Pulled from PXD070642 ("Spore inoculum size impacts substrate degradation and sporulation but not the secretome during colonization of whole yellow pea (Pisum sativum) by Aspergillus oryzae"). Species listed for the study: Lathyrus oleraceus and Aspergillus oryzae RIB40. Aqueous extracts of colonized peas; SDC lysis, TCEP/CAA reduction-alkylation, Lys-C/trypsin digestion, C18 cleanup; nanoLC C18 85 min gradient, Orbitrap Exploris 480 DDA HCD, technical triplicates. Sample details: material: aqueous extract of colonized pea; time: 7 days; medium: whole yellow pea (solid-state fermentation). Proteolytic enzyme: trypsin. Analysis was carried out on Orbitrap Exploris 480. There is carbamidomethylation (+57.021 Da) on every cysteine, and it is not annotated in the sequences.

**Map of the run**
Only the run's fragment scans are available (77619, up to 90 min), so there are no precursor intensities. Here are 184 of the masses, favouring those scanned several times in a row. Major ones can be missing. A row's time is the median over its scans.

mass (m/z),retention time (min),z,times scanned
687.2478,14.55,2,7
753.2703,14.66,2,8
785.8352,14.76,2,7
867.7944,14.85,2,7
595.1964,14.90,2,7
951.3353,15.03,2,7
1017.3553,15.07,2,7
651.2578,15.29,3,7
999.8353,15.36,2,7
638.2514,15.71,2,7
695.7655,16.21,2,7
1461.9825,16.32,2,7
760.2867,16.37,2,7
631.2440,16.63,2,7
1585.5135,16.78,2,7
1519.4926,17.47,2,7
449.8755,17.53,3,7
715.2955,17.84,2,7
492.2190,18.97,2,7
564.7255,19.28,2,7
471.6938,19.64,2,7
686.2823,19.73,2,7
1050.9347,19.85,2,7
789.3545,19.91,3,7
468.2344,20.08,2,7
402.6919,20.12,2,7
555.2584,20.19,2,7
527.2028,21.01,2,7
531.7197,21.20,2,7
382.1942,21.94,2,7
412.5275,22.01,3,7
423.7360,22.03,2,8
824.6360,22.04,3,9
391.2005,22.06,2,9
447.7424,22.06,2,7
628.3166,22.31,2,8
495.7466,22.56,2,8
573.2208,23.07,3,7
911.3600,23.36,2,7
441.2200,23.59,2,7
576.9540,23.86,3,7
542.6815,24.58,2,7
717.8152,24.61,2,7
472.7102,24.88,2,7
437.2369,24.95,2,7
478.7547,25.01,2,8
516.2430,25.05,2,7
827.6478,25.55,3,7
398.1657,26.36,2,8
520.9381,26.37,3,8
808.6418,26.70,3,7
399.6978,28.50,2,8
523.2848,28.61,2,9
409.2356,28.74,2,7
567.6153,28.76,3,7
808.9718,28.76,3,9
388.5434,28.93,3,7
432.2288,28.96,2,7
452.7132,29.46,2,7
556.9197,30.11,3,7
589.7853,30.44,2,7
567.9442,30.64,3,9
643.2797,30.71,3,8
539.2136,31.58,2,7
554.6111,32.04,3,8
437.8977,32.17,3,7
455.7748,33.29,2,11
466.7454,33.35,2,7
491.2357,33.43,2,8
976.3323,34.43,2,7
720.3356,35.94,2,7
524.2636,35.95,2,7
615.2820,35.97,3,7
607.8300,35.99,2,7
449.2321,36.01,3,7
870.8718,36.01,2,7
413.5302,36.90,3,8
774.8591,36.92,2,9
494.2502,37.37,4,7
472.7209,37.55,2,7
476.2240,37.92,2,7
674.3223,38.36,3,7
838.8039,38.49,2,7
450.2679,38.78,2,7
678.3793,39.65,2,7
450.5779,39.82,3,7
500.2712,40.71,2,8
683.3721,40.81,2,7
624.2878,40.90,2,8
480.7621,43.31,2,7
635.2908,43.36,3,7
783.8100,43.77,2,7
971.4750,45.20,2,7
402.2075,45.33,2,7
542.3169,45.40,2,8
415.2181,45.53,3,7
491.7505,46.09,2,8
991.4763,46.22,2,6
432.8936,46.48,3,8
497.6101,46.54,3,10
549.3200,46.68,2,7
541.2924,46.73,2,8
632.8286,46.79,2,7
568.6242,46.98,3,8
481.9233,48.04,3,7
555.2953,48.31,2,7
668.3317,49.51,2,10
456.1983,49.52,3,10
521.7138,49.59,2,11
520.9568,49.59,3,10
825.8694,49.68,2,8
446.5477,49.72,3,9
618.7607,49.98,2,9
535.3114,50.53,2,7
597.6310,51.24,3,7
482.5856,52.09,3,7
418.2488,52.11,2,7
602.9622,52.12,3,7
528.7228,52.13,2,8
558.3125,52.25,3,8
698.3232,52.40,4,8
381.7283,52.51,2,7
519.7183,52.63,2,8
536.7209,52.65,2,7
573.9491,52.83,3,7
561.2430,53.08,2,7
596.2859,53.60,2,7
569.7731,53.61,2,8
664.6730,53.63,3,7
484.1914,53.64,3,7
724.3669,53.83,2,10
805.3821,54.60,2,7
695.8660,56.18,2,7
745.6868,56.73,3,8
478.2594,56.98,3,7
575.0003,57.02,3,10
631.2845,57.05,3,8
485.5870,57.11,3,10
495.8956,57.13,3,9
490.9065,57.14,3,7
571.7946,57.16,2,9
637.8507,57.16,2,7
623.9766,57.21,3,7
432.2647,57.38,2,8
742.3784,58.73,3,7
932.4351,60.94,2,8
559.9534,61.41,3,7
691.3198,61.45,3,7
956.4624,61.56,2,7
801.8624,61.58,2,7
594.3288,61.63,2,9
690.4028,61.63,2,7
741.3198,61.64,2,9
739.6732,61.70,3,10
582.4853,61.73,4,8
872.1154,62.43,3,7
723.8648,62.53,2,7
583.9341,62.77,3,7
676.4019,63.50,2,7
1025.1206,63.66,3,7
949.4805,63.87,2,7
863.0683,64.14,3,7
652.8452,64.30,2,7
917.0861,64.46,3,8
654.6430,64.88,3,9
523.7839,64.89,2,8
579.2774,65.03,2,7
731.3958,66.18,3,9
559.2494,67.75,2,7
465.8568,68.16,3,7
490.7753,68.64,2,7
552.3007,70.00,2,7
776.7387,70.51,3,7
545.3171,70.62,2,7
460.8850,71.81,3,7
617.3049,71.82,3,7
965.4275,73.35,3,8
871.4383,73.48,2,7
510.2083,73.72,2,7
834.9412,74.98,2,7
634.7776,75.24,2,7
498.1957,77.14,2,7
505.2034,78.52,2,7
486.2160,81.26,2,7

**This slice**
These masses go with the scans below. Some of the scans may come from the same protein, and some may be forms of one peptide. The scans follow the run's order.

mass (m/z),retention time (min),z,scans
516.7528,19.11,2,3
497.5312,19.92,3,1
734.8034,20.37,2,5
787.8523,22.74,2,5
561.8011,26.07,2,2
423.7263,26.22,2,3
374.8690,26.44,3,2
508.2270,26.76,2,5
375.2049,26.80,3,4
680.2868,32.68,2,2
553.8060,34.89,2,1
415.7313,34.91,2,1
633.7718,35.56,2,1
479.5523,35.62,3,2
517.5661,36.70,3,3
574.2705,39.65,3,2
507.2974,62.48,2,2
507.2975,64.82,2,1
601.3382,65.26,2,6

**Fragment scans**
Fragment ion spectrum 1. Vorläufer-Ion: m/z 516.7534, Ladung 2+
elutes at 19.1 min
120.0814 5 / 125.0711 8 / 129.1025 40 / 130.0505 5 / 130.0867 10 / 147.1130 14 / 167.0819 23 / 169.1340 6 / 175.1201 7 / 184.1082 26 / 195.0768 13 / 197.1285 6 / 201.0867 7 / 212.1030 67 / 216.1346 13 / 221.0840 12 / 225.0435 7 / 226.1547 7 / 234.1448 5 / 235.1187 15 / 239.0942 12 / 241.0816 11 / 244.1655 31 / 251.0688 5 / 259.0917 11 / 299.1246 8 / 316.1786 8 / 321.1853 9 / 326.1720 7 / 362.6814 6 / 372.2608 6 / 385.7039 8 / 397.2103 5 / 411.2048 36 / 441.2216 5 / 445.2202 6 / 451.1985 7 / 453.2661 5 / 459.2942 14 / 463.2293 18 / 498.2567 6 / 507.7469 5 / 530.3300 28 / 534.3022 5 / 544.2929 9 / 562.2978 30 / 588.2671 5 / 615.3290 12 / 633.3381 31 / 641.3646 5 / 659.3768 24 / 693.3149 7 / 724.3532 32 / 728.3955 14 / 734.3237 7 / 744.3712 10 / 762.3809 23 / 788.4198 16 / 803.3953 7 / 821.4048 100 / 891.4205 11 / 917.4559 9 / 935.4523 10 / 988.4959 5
Best candidate: PNPPETYSK
Confidence in the match: 0.99
From: Carboxypeptidase (AO090012000706, Q2UC77)
Peak labels:
- 147.1130: y1
- 234.1448: y2
- 397.2103: y3
- 498.2567: y4
- 724.3532: y6
- 362.6814: y6 2+
- 821.4048: y7
- 411.2048: y7 2+
- 935.4523: y8
- 212.1030: b2
- 129.1025: y1-H2O
- 130.0867: y1-NH3
- 216.1346: y2-H2O
- 803.3953: y7-H2O
- 195.0768: b2-NH3
- 184.1082: a2
- 507.7469: precursor-H2O 2+
- 588.2671: PPETY internal

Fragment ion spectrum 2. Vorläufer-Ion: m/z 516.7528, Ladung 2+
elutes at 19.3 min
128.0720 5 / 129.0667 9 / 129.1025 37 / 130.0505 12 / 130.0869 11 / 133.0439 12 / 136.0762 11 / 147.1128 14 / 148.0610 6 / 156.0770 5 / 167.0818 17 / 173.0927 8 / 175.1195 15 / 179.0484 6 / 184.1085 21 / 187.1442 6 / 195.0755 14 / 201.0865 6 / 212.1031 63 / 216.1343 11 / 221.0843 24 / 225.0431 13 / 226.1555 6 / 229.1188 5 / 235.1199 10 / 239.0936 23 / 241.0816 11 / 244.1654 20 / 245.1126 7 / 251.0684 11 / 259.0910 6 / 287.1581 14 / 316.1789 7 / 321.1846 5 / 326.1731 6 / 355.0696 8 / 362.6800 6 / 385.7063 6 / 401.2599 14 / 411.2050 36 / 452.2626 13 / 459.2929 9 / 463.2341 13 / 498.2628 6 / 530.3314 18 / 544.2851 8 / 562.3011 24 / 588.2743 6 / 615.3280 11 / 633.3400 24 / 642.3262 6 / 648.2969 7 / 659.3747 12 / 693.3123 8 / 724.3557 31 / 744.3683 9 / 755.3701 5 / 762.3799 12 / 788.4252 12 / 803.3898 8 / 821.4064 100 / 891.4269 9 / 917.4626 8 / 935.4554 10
Same precursor as scan 1 and at about the same time. Recurring here: scan 1's b2, y1, y4, y6, y6 2+, y7, y7 2+ and y8.
Best candidate: PNPPETYSK
Confidence in the match: 0.99
From: Carboxypeptidase (AO090012000706, Q2UC77)
Peak labels:
- 147.1128: y1
- 498.2628: y4
- 724.3557: y6
- 362.6800: y6 2+
- 821.4064: y7
- 411.2050: y7 2+
- 935.4554: y8
- 212.1031: b2
- 129.1025: y1-H2O
- 130.0869: y1-NH3
- 216.1343: y2-H2O
- 803.3898: y7-H2O
- 195.0755: b2-NH3
- 184.1085: a2
- 136.0762: imm Y

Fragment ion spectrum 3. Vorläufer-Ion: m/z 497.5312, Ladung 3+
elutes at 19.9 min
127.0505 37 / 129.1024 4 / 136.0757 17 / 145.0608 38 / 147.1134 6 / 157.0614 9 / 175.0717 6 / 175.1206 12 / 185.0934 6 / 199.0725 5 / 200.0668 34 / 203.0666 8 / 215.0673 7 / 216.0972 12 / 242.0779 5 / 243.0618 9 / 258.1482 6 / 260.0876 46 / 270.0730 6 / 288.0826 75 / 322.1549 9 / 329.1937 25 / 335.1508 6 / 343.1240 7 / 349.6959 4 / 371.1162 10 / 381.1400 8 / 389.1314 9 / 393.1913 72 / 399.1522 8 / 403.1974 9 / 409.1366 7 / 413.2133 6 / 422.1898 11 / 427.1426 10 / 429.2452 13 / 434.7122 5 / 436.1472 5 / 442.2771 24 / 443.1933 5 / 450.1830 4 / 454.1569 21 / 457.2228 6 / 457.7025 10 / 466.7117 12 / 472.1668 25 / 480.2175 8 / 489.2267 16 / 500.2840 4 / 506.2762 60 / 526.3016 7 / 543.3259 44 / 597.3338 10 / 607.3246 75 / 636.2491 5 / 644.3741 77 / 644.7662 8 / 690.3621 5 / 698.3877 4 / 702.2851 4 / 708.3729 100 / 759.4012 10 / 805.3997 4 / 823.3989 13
Best candidate: SDYQECADAPGQK, carrying a sodium ion in place of a proton (+21.982 Da) at an undetermined site
Confidence in the match: 0.40
From: Carboxypeptidase (AO090012000706, Q2UC77), if the peptide is right
Peak labels:
- 147.1134: y1
- 429.2452: y4
- 500.2840: y5
- 644.7662: y11 2+
- 702.2851: y12 2+
- 203.0666: b2
- 129.1024: y1-H2O
- 258.1482: y2-NH3
- 636.2491: y11-NH3 2+
- 175.0717: a2
- 136.0757: imm Y

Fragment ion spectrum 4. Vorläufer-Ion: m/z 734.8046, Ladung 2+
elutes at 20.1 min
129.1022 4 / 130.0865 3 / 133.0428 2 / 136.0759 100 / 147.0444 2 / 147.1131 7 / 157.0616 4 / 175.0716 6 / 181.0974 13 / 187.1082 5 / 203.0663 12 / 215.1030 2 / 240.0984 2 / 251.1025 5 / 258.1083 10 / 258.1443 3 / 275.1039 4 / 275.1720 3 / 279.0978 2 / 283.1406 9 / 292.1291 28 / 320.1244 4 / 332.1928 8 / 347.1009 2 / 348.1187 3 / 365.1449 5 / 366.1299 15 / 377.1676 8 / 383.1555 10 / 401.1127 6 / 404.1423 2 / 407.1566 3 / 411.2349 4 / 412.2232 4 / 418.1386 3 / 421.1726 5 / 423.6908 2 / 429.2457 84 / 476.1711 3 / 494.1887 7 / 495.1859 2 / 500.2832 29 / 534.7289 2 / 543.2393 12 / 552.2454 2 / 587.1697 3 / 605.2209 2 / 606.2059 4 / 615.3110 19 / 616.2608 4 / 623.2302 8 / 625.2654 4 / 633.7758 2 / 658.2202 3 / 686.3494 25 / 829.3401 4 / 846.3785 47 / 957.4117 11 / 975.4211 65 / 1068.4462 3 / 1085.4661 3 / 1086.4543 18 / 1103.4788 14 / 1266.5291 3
Best candidate: SDYQECADAPGQK
Confidence in the match: 0.99
From: Carboxypeptidase (AO090012000706, Q2UC77)
Peak labels:
- 147.1131: y1
- 275.1720: y2
- 332.1928: y3
- 429.2457: y4
- 500.2832: y5
- 615.3110: y6
- 686.3494: y7
- 846.3785: y8
- 423.6908: y8 2+
- 975.4211: y9
- 1103.4788: y10
- 552.2454: y10 2+
- 633.7758: y11 2+
- 203.0663: b2
- 366.1299: b3
- 494.1887: b4
- 623.2302: b5
- 129.1022: y1-H2O
- 130.0865: y1-NH3
- 258.1443: y2-NH3
- 411.2349: y4-H2O
- 412.2232: y4-NH3
- 957.4117: y9-H2O
- 1085.4661: y10-H2O
- 1086.4543: y10-NH3
- 543.2393: y10-H2O 2+
- 625.2654: y11-NH3 2+
- 348.1187: b3-H2O
- 605.2209: b5-H2O
- 606.2059: b5-NH3
- 175.0716: a2
- 240.0984: QE-H2O internal
- 251.1025: DY-CO internal
- 258.1083: QE internal
- 279.0978: DY internal
- 283.1406: PGQ internal
- 292.1291: YQ internal
- 347.1009: CAD internal
- 407.1566: DYQ internal
- 418.1386: QEC internal
- 421.1726: YQE internal
- 133.0428: imm C(cam)
- 136.0759: imm Y

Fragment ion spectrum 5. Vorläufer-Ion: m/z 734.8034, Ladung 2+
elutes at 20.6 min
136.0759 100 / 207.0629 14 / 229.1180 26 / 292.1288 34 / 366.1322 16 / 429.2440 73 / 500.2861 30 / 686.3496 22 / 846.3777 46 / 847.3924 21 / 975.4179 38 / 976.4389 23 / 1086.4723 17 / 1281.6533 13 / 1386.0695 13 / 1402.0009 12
The same precursor as scan 4. Shared peaks include that scan's b3, y4, y5, y7, y8 and y9.
Best candidate: SDYQECADAPGQK
Confidence in the match: 0.99
From: Carboxypeptidase (AO090012000706, Q2UC77)
Peak labels:
- 429.2440: y4
- 500.2861: y5
- 686.3496: y7
- 846.3777: y8
- 975.4179: y9
- 366.1322: b3
- 1086.4723: y10-NH3
- 292.1288: YQ internal
- 136.0759: imm Y

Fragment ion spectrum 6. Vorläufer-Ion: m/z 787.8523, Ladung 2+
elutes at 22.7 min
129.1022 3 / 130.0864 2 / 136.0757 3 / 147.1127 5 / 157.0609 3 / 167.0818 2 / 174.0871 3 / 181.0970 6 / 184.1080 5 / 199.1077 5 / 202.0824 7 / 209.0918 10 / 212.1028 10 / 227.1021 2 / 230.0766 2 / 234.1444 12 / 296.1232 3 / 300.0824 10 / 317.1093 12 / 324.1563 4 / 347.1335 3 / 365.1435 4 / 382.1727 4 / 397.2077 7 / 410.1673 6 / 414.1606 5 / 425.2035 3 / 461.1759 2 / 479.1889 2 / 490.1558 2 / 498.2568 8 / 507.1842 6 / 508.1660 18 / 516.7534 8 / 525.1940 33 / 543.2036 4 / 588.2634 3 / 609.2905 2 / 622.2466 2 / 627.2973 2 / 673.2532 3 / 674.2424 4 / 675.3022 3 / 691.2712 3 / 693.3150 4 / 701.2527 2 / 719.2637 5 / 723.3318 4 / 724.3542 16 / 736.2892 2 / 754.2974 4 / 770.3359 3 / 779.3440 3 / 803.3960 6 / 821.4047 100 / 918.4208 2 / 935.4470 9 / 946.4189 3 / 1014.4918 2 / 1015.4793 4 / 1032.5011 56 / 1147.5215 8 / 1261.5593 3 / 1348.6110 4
Relative to scan 1, this peptide measures about 542.20 Da heavier. Recurring here: that scan's y1, y2, y3, y4, y6, y7 and y8. Shifted by that mass: that scan's b2 to 754.2974 (b7 here).
Best candidate: EPSNDPNPPETYSK
Confidence in the match: 0.99
From: Carboxypeptidase (AO090012000706, Q2UC77)
Peak labels:
- 147.1127: y1
- 234.1444: y2
- 397.2077: y3
- 498.2568: y4
- 627.2973: y5
- 724.3542: y6
- 821.4047: y7
- 935.4470: y8
- 1032.5011: y9
- 516.7534: y9 2+
- 1147.5215: y10
- 1261.5593: y11
- 1348.6110: y12
- 723.3318: y13 2+
- 227.1021: b2
- 543.2036: b5
- 754.2974: b7
- 129.1022: y1-H2O
- 130.0864: y1-NH3
- 609.2905: y5-H2O
- 803.3960: y7-H2O
- 918.4208: y8-NH3
- 1014.4918: y9-H2O
- 1015.4793: y9-NH3
- 209.0918: b2-H2O
- 296.1232: b3-H2O
- 410.1673: b4-H2O
- 525.1940: b5-H2O
- 622.2466: b6-H2O
- 736.2892: b7-H2O
- 199.1077: a2
- 779.3440: precursor-NH3 2+
- 174.0871: SN-CO internal
- 184.1080: PN-CO internal
- 202.0824: SN internal
- 212.1028: PN internal
- 230.0766: ND internal
- 317.1093: SND internal
- 324.1563: PPE internal
- 414.1606: PSND internal
- 425.2035: PPET internal
- 588.2634: PPETY internal
- 675.3022: PPETYS internal
- 136.0757: imm Y

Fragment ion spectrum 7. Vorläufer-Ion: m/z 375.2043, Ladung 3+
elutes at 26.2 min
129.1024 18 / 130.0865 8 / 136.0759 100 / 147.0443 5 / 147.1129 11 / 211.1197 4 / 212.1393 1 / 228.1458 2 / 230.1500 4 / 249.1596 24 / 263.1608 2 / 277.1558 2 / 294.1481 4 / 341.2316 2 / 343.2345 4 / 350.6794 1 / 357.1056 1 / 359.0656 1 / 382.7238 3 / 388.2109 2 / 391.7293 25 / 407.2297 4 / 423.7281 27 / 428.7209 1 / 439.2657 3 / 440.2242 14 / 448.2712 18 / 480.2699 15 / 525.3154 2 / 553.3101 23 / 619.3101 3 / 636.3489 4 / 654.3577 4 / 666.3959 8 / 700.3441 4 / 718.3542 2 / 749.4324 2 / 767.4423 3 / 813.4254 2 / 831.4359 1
Best candidate: YIARPDIM[Oxidation]K at M+1
Confidence in the match: 0.99
From: Carboxypeptidase (AO090012000706, Q2UC77)
Peak labels:
- 147.1129: y1
- 294.1481: y2
- 407.2297: y3
- 619.3101: y5
- 388.2109: y6 2+
- 423.7281: y7 2+
- 480.2699: y8 2+
- 277.1558: b2
- 129.1024: y1-H2O
- 130.0865: y1-NH3
- 230.1500: y2-CH4SO
- 343.2345: y3-CH4SO
- 391.7293: y7-CH4SO 2+
- 448.2712: y8-CH4SO 2+
- 249.1596: a2
- 228.1458: AR internal
- 341.2316: IAR internal
- 440.2242: ARPD internal
- 136.0759: imm Y

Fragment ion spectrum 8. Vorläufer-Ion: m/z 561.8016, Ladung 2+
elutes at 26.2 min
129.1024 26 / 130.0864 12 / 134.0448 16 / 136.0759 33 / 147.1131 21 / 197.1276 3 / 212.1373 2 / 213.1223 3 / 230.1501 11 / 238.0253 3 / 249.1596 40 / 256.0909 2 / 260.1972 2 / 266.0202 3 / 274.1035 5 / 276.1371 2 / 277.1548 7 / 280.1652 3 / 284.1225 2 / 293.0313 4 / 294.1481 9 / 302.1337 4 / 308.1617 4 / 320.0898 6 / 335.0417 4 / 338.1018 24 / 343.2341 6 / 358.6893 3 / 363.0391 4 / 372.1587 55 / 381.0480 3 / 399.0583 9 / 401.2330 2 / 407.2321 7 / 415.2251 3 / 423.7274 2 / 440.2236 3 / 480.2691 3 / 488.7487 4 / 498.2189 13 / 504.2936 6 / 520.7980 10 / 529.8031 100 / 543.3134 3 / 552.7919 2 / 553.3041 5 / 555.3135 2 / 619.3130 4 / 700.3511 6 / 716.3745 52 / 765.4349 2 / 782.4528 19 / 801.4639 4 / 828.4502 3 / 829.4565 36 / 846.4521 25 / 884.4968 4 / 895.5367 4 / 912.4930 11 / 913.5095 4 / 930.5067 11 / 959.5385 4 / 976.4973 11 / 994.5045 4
Best candidate: YIARPDIM[Oxidation]K
Confidence in the match: 0.99
From: Carboxypeptidase (AO090012000706, Q2UC77)
Peak labels:
- 147.1131: y1
- 294.1481: y2
- 407.2321: y3
- 619.3130: y5
- 846.4521: y7
- 423.7274: y7 2+
- 959.5385: y8
- 480.2691: y8 2+
- 277.1548: b2
- 504.2936: b4
- 716.3745: b6
- 358.6893: b6 2+
- 829.4565: b7
- 976.4973: b8
- 488.7487: b8 2+
- 129.1024: y1-H2O
- 130.0864: y1-NH3
- 230.1501: y2-CH4SO
- 276.1371: y2-H2O
- 343.2341: y3-CH4SO
- 555.3135: y5-CH4SO
- 782.4528: y7-CH4SO
- 828.4502: y7-H2O
- 895.5367: y8-CH4SO
- 912.4930: b8-CH4SO
- 249.1596: a2
- 801.4639: a7
- 529.8031: precursor-CH4SO 2+
- 552.7919: precursor-H2O 2+
- 440.2236: ARPD internal
- 136.0759: imm Y

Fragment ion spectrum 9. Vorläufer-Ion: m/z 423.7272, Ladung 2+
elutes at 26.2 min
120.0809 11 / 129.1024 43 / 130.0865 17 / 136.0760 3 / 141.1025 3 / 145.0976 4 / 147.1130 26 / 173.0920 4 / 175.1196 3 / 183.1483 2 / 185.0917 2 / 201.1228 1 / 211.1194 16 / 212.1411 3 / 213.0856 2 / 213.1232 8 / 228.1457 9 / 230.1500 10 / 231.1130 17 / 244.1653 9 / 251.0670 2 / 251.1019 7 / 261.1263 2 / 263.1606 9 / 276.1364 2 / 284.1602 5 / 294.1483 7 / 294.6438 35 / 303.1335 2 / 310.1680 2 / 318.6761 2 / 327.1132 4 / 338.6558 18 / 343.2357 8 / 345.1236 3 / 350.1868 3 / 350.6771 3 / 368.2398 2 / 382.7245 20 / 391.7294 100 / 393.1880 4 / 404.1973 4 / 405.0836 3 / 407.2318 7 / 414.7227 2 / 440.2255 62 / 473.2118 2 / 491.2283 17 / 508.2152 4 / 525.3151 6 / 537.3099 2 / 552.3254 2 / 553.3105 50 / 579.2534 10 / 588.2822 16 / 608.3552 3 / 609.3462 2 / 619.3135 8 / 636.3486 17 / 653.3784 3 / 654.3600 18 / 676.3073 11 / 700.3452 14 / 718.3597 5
Compared with scan 8, the neutral mass is about 276.15 Da lighter. Shared peaks include that scan's y1, y2, y3 and y5. Shifted by that mass, divided by the ion's charge: scan 8's b4 to 228.1457 (b2 here), b6 to 440.2255 (b4 here), b7 to 553.3105 (b5 here), b8 to 700.3452 (b6 here), b8 2+ to 350.6771 (b6 2+ here).
Best candidate: ARPDIM[Oxidation]K
Confidence in the match: 0.95
From: Carboxypeptidase (AO090012000706, Q2UC77)
Peak labels:
- 147.1130: y1
- 294.1483: y2
- 407.2318: y3
- 619.3135: y5
- 228.1457: b2
- 440.2255: b4
- 553.3105: b5
- 700.3452: b6
- 350.6771: b6 2+
- 129.1024: y1-H2O
- 130.0865: y1-NH3
- 230.1500: y2-CH4SO
- 276.1364: y2-H2O
- 343.2357: y3-CH4SO
- 211.1194: b2-NH3
- 636.3486: b6-CH4SO
- 525.3151: a5
- 391.7294: precursor-CH4SO 2+
- 414.7227: precursor-H2O 2+

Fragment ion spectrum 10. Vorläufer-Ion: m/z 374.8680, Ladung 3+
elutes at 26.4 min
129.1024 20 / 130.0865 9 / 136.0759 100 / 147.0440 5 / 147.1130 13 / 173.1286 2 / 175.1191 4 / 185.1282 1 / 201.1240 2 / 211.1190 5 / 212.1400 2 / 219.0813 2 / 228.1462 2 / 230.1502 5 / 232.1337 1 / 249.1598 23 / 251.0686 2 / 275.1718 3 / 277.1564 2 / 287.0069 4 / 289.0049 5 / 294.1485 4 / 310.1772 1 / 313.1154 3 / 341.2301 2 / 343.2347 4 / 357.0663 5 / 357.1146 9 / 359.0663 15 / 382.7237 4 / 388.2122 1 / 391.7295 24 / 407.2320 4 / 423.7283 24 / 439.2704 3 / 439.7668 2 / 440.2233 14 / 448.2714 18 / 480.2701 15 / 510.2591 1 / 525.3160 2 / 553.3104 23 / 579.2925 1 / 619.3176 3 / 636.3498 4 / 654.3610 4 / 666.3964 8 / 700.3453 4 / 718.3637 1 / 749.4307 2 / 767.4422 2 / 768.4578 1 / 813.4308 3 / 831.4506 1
Same neutral mass as scan 8, in a different charge state and at about the same time. Recurring here: scan 8's b2, y1, y2, y3, y5, y7 2+ and y8 2+.
Best candidate: YIARPDIM[Oxidation]K
Confidence in the match: 0.90
From: Carboxypeptidase (AO090012000706, Q2UC77)
Peak labels:
- 147.1130: y1
- 294.1485: y2
- 407.2320: y3
- 619.3176: y5
- 388.2122: y6 2+
- 423.7283: y7 2+
- 480.2701: y8 2+
- 277.1564: b2
- 129.1024: y1-H2O
- 130.0865: y1-NH3
- 230.1502: y2-CH4SO
- 343.2347: y3-CH4SO
- 391.7295: y7-CH4SO 2+
- 448.2714: y8-CH4SO 2+
- 249.1598: a2
- 185.1282: IA internal
- 228.1462: AR internal
- 341.2301: IAR internal
- 440.2233: ARPD internal
- 136.0759: imm Y

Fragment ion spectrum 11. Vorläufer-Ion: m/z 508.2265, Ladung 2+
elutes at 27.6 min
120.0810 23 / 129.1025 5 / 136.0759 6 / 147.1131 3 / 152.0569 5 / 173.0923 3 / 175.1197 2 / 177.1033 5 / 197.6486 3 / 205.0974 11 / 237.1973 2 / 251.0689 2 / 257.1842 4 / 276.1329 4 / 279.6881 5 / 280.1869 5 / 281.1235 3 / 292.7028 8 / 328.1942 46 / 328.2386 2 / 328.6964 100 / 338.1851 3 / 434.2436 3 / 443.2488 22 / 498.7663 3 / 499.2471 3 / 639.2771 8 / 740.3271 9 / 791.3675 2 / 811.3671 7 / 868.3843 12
Best candidate: FGATGDEYR
Confidence in the match: 0.99
From: Carboxypeptidase (AO090012000706, Q2UC77)
Peak labels:
- 175.1197: y1
- 338.1851: y2
- 639.2771: y5
- 740.3271: y6
- 811.3671: y7
- 868.3843: y8
- 205.0974: b2
- 276.1329: b3
- 177.1033: a2
- 120.0810: imm F
- 136.0759: imm Y

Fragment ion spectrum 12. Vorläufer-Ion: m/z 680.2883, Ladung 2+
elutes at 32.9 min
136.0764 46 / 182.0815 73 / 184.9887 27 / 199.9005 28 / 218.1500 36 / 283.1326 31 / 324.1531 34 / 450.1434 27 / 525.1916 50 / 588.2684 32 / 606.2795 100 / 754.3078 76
Relative to scan 6, the neutral mass is about 215.13 Da lighter. Recurring here: scan 6's b7. Shifted by that mass: that scan's y3 to 182.0815 (y1 here), y4 to 283.1326 (y2 here), y7 to 606.2795 (y5 here).
Best candidate: EPSNDPNPPETY
Confidence in the match: 0.80
From: Carboxypeptidase (AO090012000706, Q2UC77), if the peptide is right
Peak labels:
- 182.0815: y1
- 283.1326: y2
- 606.2795: y5
- 754.3078: b7
- 588.2684: y5-H2O
- 525.1916: b5-H2O
- 324.1531: PPE internal
- 136.0764: imm Y

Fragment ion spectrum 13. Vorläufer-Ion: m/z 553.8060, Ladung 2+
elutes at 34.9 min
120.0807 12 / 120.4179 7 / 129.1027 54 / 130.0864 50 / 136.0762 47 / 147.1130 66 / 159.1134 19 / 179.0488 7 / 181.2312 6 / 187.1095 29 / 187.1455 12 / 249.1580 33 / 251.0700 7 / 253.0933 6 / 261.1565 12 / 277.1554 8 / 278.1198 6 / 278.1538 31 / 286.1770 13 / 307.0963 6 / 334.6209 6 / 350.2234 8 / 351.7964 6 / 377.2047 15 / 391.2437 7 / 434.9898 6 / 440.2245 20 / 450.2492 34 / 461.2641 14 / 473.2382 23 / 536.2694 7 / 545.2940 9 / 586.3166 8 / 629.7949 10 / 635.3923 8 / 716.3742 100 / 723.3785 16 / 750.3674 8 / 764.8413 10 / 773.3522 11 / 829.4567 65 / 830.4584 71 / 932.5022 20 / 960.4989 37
Compared with scan 8, this peptide measures about 15.99 Da lighter. The peaks in common include scan 8's b2, b6, b7 and y1. Shifted by that mass: scan 8's b8 to 960.4989, y2 to 278.1538, y7 to 830.4584.
Best candidate: YIARPDIMK
Confidence in the match: 0.95
From: Carboxypeptidase (AO090012000706, Q2UC77)
Peak labels:
- 147.1130: y1
- 278.1538: y2
- 830.4584: y7
- 277.1554: b2
- 716.3742: b6
- 829.4567: b7
- 960.4989: b8
- 129.1027: y1-H2O
- 130.0864: y1-NH3
- 249.1580: a2
- 932.5022: a8
- 545.2940: precursor-NH3 2+
- 440.2245: ARPD internal
- 136.0762: imm Y
Probable co-eluting peptide: SVVVHLPDNK [z=2] - b2 187.1095, y2 261.1565, b3 286.1770, y4 473.2382, y5 586.3166, b6 635.3923, y6 723.3785

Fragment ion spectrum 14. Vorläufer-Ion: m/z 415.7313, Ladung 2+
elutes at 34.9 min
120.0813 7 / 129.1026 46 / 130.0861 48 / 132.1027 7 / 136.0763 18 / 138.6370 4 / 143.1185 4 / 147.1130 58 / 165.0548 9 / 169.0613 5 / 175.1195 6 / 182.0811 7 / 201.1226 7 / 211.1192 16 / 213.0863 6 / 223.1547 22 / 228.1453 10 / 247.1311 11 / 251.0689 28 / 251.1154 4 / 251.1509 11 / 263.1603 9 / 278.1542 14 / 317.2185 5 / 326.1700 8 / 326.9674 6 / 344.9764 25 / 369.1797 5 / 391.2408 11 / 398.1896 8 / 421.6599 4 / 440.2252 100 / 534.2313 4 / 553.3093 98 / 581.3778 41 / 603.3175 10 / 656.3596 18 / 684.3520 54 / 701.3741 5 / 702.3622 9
Against scan 9, this peptide measures about 15.99 Da lighter. Shared peaks include that scan's b2, b4, b5 and y1. Shifted by that mass: that scan's b6 to 684.3520, y2 to 278.1542, y3 to 391.2408, y5 to 603.3175.
Best candidate: ARPDIMK
Confidence in the match: 0.90
From: Carboxypeptidase (AO090012000706, Q2UC77)
Peak labels:
- 147.1130: y1
- 278.1542: y2
- 391.2408: y3
- 603.3175: y5
- 228.1453: b2
- 440.2252: b4
- 553.3093: b5
- 684.3520: b6
- 129.1026: y1-H2O
- 130.0861: y1-NH3
- 211.1192: b2-NH3
- 656.3596: a6
- 213.0863: PD internal
- 326.1700: PDI internal

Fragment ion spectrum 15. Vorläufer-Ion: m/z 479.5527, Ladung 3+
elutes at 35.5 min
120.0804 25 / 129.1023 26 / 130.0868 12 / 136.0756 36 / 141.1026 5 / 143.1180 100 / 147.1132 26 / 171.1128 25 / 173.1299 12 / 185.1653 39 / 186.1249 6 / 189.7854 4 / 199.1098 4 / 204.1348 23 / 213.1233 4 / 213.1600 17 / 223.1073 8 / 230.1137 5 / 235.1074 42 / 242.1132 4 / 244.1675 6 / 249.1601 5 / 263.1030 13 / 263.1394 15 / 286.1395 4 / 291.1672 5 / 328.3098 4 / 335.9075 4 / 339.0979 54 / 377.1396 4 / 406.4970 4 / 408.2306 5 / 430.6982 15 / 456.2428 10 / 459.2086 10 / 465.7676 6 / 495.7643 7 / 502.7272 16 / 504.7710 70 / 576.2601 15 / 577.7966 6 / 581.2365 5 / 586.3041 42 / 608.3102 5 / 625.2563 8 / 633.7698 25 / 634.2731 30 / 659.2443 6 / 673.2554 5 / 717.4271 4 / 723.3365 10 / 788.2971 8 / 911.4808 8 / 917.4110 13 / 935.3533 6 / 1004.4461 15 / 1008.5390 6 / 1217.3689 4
Best candidate: AVDFSGHDEFQGK
Confidence in the match: 0.99
From: Carboxypeptidase (AO090012000706, Q2UC77)
Peak labels:
- 147.1132: y1
- 204.1348: y2
- 608.3102: y5
- 723.3365: y6
- 430.6982: y7 2+
- 917.4110: y8
- 459.2086: y8 2+
- 1004.4461: y9
- 502.7272: y9 2+
- 576.2601: y10 2+
- 633.7698: y11 2+
- 171.1128: b2
- 286.1395: b3
- 129.1023: y1-H2O
- 130.0868: y1-NH3
- 186.1249: y2-H2O
- 625.2563: y11-NH3 2+
- 143.1180: a2
- 120.0804: imm F
- 634.2731: y11 2+ M+1

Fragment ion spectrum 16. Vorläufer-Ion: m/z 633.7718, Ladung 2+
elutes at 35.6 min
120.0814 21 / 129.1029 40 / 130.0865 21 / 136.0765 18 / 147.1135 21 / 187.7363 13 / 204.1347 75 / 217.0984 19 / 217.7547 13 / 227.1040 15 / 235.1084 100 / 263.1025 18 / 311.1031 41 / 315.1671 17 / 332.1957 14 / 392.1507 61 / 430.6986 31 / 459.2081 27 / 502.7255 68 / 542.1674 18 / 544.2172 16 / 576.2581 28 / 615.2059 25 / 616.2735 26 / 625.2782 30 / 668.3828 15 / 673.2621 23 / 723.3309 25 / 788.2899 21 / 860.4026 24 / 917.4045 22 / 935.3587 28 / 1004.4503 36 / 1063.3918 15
Compared with scan 15, the neutral mass is about 170.11 Da lighter. Shared peaks include scan 15's y2, y6, y7 2+, y8, y8 2+, y9, y9 2+ and y10 2+.
Best candidate: DFSGHDEFQGK
Confidence in the match: 0.99
From: Carboxypeptidase (AO090012000706, Q2UC77)
Peak labels:
- 147.1135: y1
- 204.1347: y2
- 332.1957: y3
- 723.3309: y6
- 860.4026: y7
- 430.6986: y7 2+
- 917.4045: y8
- 459.2081: y8 2+
- 1004.4503: y9
- 502.7255: y9 2+
- 576.2581: y10 2+
- 263.1025: b2
- 544.2172: b5
- 788.2899: b7
- 935.3587: b8
- 1063.3918: b9
- 129.1029: y1-H2O
- 130.0865: y1-NH3
- 315.1671: y3-NH3
- 235.1084: a2
- 120.0814: imm F

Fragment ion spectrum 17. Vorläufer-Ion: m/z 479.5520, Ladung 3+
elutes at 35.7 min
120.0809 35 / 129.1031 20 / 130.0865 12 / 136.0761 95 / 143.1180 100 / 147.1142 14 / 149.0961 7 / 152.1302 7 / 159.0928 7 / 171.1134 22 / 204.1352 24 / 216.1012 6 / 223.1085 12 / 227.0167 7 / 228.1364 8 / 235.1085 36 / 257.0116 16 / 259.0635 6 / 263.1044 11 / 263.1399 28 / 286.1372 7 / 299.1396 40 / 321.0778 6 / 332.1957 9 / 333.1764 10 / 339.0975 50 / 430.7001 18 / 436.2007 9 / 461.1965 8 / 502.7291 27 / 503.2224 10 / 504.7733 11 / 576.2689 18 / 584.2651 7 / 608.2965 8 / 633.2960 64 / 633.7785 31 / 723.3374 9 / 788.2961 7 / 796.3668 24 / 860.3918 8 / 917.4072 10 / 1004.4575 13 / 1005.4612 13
Same precursor as scan 15 and at about the same time. The peaks in common include scan 15's y5, y6, y7 2+, y8, y9, y9 2+, y10 2+ and y11 2+.
Best candidate: AVDFSGHDEFQGK
Confidence in the match: 0.99
From: Carboxypeptidase (AO090012000706, Q2UC77)
Peak labels:
- 147.1142: y1
- 204.1352: y2
- 332.1957: y3
- 608.2965: y5
- 723.3374: y6
- 860.3918: y7
- 430.7001: y7 2+
- 917.4072: y8
- 1004.4575: y9
- 502.7291: y9 2+
- 576.2689: y10 2+
- 633.7785: y11 2+
- 171.1134: b2
- 286.1372: b3
- 129.1031: y1-H2O
- 130.0865: y1-NH3
- 143.1180: a2
- 235.1085: FS internal
- 263.1044: DF internal
- 120.0809: imm F
- 1005.4612: y9 M+1

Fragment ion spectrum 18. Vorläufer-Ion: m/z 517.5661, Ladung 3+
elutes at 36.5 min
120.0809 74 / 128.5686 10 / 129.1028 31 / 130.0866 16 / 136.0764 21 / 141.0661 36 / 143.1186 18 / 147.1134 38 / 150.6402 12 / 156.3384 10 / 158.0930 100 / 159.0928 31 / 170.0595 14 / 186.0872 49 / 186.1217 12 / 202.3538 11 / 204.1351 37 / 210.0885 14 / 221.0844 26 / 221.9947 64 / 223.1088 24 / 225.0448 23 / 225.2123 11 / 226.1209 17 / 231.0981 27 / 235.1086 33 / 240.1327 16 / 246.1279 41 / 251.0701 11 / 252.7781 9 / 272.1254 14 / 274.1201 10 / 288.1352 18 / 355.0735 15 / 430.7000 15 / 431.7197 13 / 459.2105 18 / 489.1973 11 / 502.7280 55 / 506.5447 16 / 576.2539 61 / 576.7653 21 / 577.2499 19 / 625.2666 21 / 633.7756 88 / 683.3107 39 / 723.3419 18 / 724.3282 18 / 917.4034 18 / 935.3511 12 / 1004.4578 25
Relative to scan 15, the neutral mass is about 114.04 Da heavier. Recurring here: that scan's y1, y2, y6, y7 2+, y8 2+, y9, y9 2+ and y11 2+.
Best candidate: NAVDFSGHDEFQGK
Confidence in the match: 0.99
From: Carboxypeptidase (AO090012000706, Q2UC77)
Peak labels:
- 147.1134: y1
- 204.1351: y2
- 240.1327: y4 2+
- 723.3419: y6
- 430.7000: y7 2+
- 459.2105: y8 2+
- 1004.4578: y9
- 502.7280: y9 2+
- 633.7756: y11 2+
- 683.3107: y12 2+
- 186.0872: b2
- 129.1028: y1-H2O
- 130.0866: y1-NH3
- 625.2666: y11-NH3 2+
- 158.0930: a2
- 235.1086: FS internal
- 120.0809: imm F

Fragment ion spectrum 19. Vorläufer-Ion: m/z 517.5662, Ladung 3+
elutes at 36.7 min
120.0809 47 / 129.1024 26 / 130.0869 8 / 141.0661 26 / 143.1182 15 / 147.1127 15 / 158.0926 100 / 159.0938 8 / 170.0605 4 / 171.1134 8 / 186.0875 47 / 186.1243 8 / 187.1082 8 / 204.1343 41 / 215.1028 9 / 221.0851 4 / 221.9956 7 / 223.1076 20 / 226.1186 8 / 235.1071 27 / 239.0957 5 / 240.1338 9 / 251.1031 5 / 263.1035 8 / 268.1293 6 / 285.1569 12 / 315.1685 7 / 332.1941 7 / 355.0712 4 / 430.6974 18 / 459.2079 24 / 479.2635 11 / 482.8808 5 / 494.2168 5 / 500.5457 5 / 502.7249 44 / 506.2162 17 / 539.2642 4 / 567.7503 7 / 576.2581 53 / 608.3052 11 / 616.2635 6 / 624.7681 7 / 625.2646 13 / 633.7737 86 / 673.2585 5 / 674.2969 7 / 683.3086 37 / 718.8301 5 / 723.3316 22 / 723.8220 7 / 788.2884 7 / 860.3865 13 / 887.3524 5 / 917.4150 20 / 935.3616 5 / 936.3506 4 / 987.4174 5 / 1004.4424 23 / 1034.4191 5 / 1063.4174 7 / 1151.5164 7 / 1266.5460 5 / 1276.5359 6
The same precursor as scan 18 and at about the same time. The peaks in common include scan 18's y4 2+, y6, y7 2+, y8 2+, y9, y9 2+, y11 2+ and y12 2+.
Best candidate: NAVDFSGHDEFQGK
Confidence in the match: 0.99
From: Carboxypeptidase (AO090012000706, Q2UC77)
Peak labels:
- 147.1127: y1
- 204.1343: y2
- 332.1941: y3
- 479.2635: y4
- 240.1338: y4 2+
- 608.3052: y5
- 723.3316: y6
- 860.3865: y7
- 430.6974: y7 2+
- 917.4150: y8
- 459.2079: y8 2+
- 1004.4424: y9
- 502.7249: y9 2+
- 1151.5164: y10
- 576.2581: y10 2+
- 1266.5460: y11
- 633.7737: y11 2+
- 683.3086: y12 2+
- 718.8301: y13 2+
- 186.0875: b2
- 285.1569: b3
- 674.2969: b12 2+
- 129.1024: y1-H2O
- 130.0869: y1-NH3
- 186.1243: y2-H2O
- 187.1082: y2-NH3
- 315.1685: y3-NH3
- 987.4174: y9-NH3
- 494.2168: y9-NH3 2+
- 567.7503: y10-NH3 2+
- 624.7681: y11-H2O 2+
- 625.2646: y11-NH3 2+
- 268.1293: b3-NH3
- 616.2635: b6-H2O
- 158.0926: a2
- 143.1182: AV-CO internal
- 171.1134: AV internal
- 215.1028: VD internal
- 235.1071: FS internal
- 263.1035: DF internal
- 120.0809: imm F
- 159.0938: a2 M+1

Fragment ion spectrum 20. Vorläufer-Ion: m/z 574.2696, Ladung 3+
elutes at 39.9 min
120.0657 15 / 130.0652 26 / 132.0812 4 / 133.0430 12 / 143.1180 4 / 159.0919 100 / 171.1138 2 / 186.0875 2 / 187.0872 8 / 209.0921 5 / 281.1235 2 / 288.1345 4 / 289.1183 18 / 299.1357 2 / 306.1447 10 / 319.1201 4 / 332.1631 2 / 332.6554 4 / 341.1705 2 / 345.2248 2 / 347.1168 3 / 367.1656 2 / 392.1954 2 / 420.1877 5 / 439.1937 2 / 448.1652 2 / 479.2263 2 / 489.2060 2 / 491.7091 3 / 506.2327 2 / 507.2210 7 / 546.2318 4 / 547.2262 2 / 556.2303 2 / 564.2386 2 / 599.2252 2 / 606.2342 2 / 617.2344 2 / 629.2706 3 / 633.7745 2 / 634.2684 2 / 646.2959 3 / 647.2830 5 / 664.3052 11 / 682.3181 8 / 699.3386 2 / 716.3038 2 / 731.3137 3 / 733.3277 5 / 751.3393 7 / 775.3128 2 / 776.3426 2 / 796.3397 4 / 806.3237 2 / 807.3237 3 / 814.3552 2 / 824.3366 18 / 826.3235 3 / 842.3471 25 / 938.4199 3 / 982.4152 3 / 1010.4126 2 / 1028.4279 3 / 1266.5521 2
Best candidate: no reliable match

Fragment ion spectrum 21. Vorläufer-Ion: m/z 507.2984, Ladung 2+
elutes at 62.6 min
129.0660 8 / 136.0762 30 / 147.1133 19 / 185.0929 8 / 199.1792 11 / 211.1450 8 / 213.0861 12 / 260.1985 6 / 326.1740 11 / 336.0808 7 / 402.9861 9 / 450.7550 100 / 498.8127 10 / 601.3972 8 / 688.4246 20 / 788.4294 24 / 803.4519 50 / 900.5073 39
Best candidate: LPDLSEVIK
Confidence in the match: 0.99
From: Carboxypeptidase (AO090012000706, Q2UC77)
Peak labels:
- 147.1133: y1
- 260.1985: y2
- 688.4246: y6
- 803.4519: y7
- 900.5073: y8
- 450.7550: y8 2+
- 211.1450: b2
- 326.1740: b3
- 185.0929: PD-CO internal
- 213.0861: PD internal

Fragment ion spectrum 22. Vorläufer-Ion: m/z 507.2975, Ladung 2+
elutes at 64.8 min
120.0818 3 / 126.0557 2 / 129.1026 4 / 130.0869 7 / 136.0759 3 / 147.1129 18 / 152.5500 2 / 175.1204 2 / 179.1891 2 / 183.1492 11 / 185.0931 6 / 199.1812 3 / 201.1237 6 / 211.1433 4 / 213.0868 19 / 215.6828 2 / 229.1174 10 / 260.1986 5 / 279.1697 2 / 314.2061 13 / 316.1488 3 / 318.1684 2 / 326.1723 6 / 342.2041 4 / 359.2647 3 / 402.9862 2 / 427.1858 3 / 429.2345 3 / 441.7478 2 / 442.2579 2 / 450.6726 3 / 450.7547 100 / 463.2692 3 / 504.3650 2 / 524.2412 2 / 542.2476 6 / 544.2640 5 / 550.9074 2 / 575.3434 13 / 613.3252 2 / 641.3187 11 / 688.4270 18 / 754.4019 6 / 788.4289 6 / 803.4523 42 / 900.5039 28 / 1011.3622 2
The same precursor as scan 21, but 2 min later. Recurring here: that scan's b2, b3, y1, y2, y6, y7, y8 and y8 2+.
Best candidate: LPDLSEVIK
Confidence in the match: 0.99
From: Carboxypeptidase (AO090012000706, Q2UC77)
Peak labels:
- 147.1129: y1
- 260.1986: y2
- 359.2647: y3
- 575.3434: y5
- 688.4270: y6
- 803.4523: y7
- 900.5039: y8
- 450.7547: y8 2+
- 211.1433: b2
- 326.1723: b3
- 754.4019: b7
- 129.1026: y1-H2O
- 130.0869: y1-NH3
- 279.1697: y5-H2O 2+
- 441.7478: y8-H2O 2+
- 183.1492: a2
- 185.0931: PD-CO internal
- 201.1237: LS internal
- 213.0868: PD internal
- 229.1174: DL internal
- 316.1488: DLS internal
- 342.2041: EVI internal
- 429.2345: LSEV internal
- 542.2476: PDLSE internal
- 641.3187: PDLSEV internal

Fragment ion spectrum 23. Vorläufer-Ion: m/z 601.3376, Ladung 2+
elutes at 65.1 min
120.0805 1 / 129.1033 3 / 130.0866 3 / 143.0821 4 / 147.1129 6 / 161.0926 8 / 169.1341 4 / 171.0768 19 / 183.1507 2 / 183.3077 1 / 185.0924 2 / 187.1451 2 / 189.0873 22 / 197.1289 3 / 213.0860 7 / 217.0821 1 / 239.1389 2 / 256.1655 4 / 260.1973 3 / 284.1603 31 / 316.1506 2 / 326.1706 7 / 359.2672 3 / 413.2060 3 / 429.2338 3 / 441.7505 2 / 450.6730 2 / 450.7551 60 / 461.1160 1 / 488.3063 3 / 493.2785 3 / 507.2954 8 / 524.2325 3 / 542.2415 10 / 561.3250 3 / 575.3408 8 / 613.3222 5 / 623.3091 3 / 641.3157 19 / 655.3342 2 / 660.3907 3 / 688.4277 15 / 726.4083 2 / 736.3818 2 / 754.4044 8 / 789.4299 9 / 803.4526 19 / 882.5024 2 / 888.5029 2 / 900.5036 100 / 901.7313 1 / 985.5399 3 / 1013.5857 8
Against scan 21, this peptide measures about 188.08 Da heavier. Shared peaks include scan 21's y1, y2, y6, y7, y8 and y8 2+.
Best candidate: STLPDLSEVIK
Confidence in the match: 0.99
From: Carboxypeptidase (AO090012000706, Q2UC77)
Peak labels:
- 147.1129: y1
- 260.1973: y2
- 359.2672: y3
- 488.3063: y4
- 575.3408: y5
- 688.4277: y6
- 803.4526: y7
- 900.5036: y8
- 450.7551: y8 2+
- 1013.5857: y9
- 507.2954: y9 2+
- 189.0873: b2
- 129.1033: y1-H2O
- 130.0866: y1-NH3
- 882.5024: y8-H2O
- 441.7505: y8-H2O 2+
- 171.0768: b2-H2O
- 284.1603: b3-H2O
- 161.0926: a2
- 185.0924: PD-CO internal
- 213.0860: PD internal
- 316.1506: DLS internal
- 326.1706: LPD internal
- 429.2338: LSEV internal
Probable co-eluting peptide: TDPVEVMAALR [z=2] - b2 217.0821, b4 413.2060, b6 641.3157, y6 660.3907, y7 789.4299, y8 888.5029

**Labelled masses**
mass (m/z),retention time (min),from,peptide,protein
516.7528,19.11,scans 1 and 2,PNPPETYSK,Carboxypeptidase (Q2UC77)
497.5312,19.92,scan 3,SDYQECADAPGQK with a sodium ion in place of a proton (+21.982 Da); the site is not settled (only a guess),"Carboxypeptidase (Q2UC77), if the peptide is right"
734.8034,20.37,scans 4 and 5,SDYQECADAPGQK,Carboxypeptidase (Q2UC77)
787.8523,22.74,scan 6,EPSNDPNPPETYSK,Carboxypeptidase (Q2UC77)
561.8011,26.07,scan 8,YIARPDIM[Oxidation]K,Carboxypeptidase (Q2UC77)
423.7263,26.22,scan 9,ARPDIM[Oxidation]K,Carboxypeptidase (Q2UC77)
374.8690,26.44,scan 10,YIARPDIM[Oxidation]K,Carboxypeptidase (Q2UC77)
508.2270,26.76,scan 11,FGATGDEYR,Carboxypeptidase (Q2UC77)
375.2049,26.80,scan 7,YIARPDIM[Oxidation]K at M+1,Carboxypeptidase (Q2UC77)
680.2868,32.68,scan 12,EPSNDPNPPETY (uncertain),"Carboxypeptidase (Q2UC77), if the peptide is right"
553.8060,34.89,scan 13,YIARPDIMK,Carboxypeptidase (Q2UC77)
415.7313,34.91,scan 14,ARPDIMK,Carboxypeptidase (Q2UC77)
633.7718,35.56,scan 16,DFSGHDEFQGK,Carboxypeptidase (Q2UC77)
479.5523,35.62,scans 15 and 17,AVDFSGHDEFQGK,Carboxypeptidase (Q2UC77)
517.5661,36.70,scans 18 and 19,NAVDFSGHDEFQGK,Carboxypeptidase (Q2UC77)
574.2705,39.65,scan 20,unknown,-
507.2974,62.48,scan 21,LPDLSEVIK,Carboxypeptidase (Q2UC77)
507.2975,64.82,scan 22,LPDLSEVIK,Carboxypeptidase (Q2UC77)
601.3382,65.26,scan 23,STLPDLSEVIK,Carboxypeptidase (Q2UC77)

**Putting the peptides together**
- Scans 1, 2, 4, 5, 6, 7, 8, 9, 10, 11, 13, 14, 15, 16, 17, 18, 19, 21, 22 and 23: 11 peptides of Carboxypeptidase (AO090012000706, Q2UC77). These scans cover residues 322-344, 350-382 and 408-421 of its 478 residues. Scans 3 and 12 may belong here too.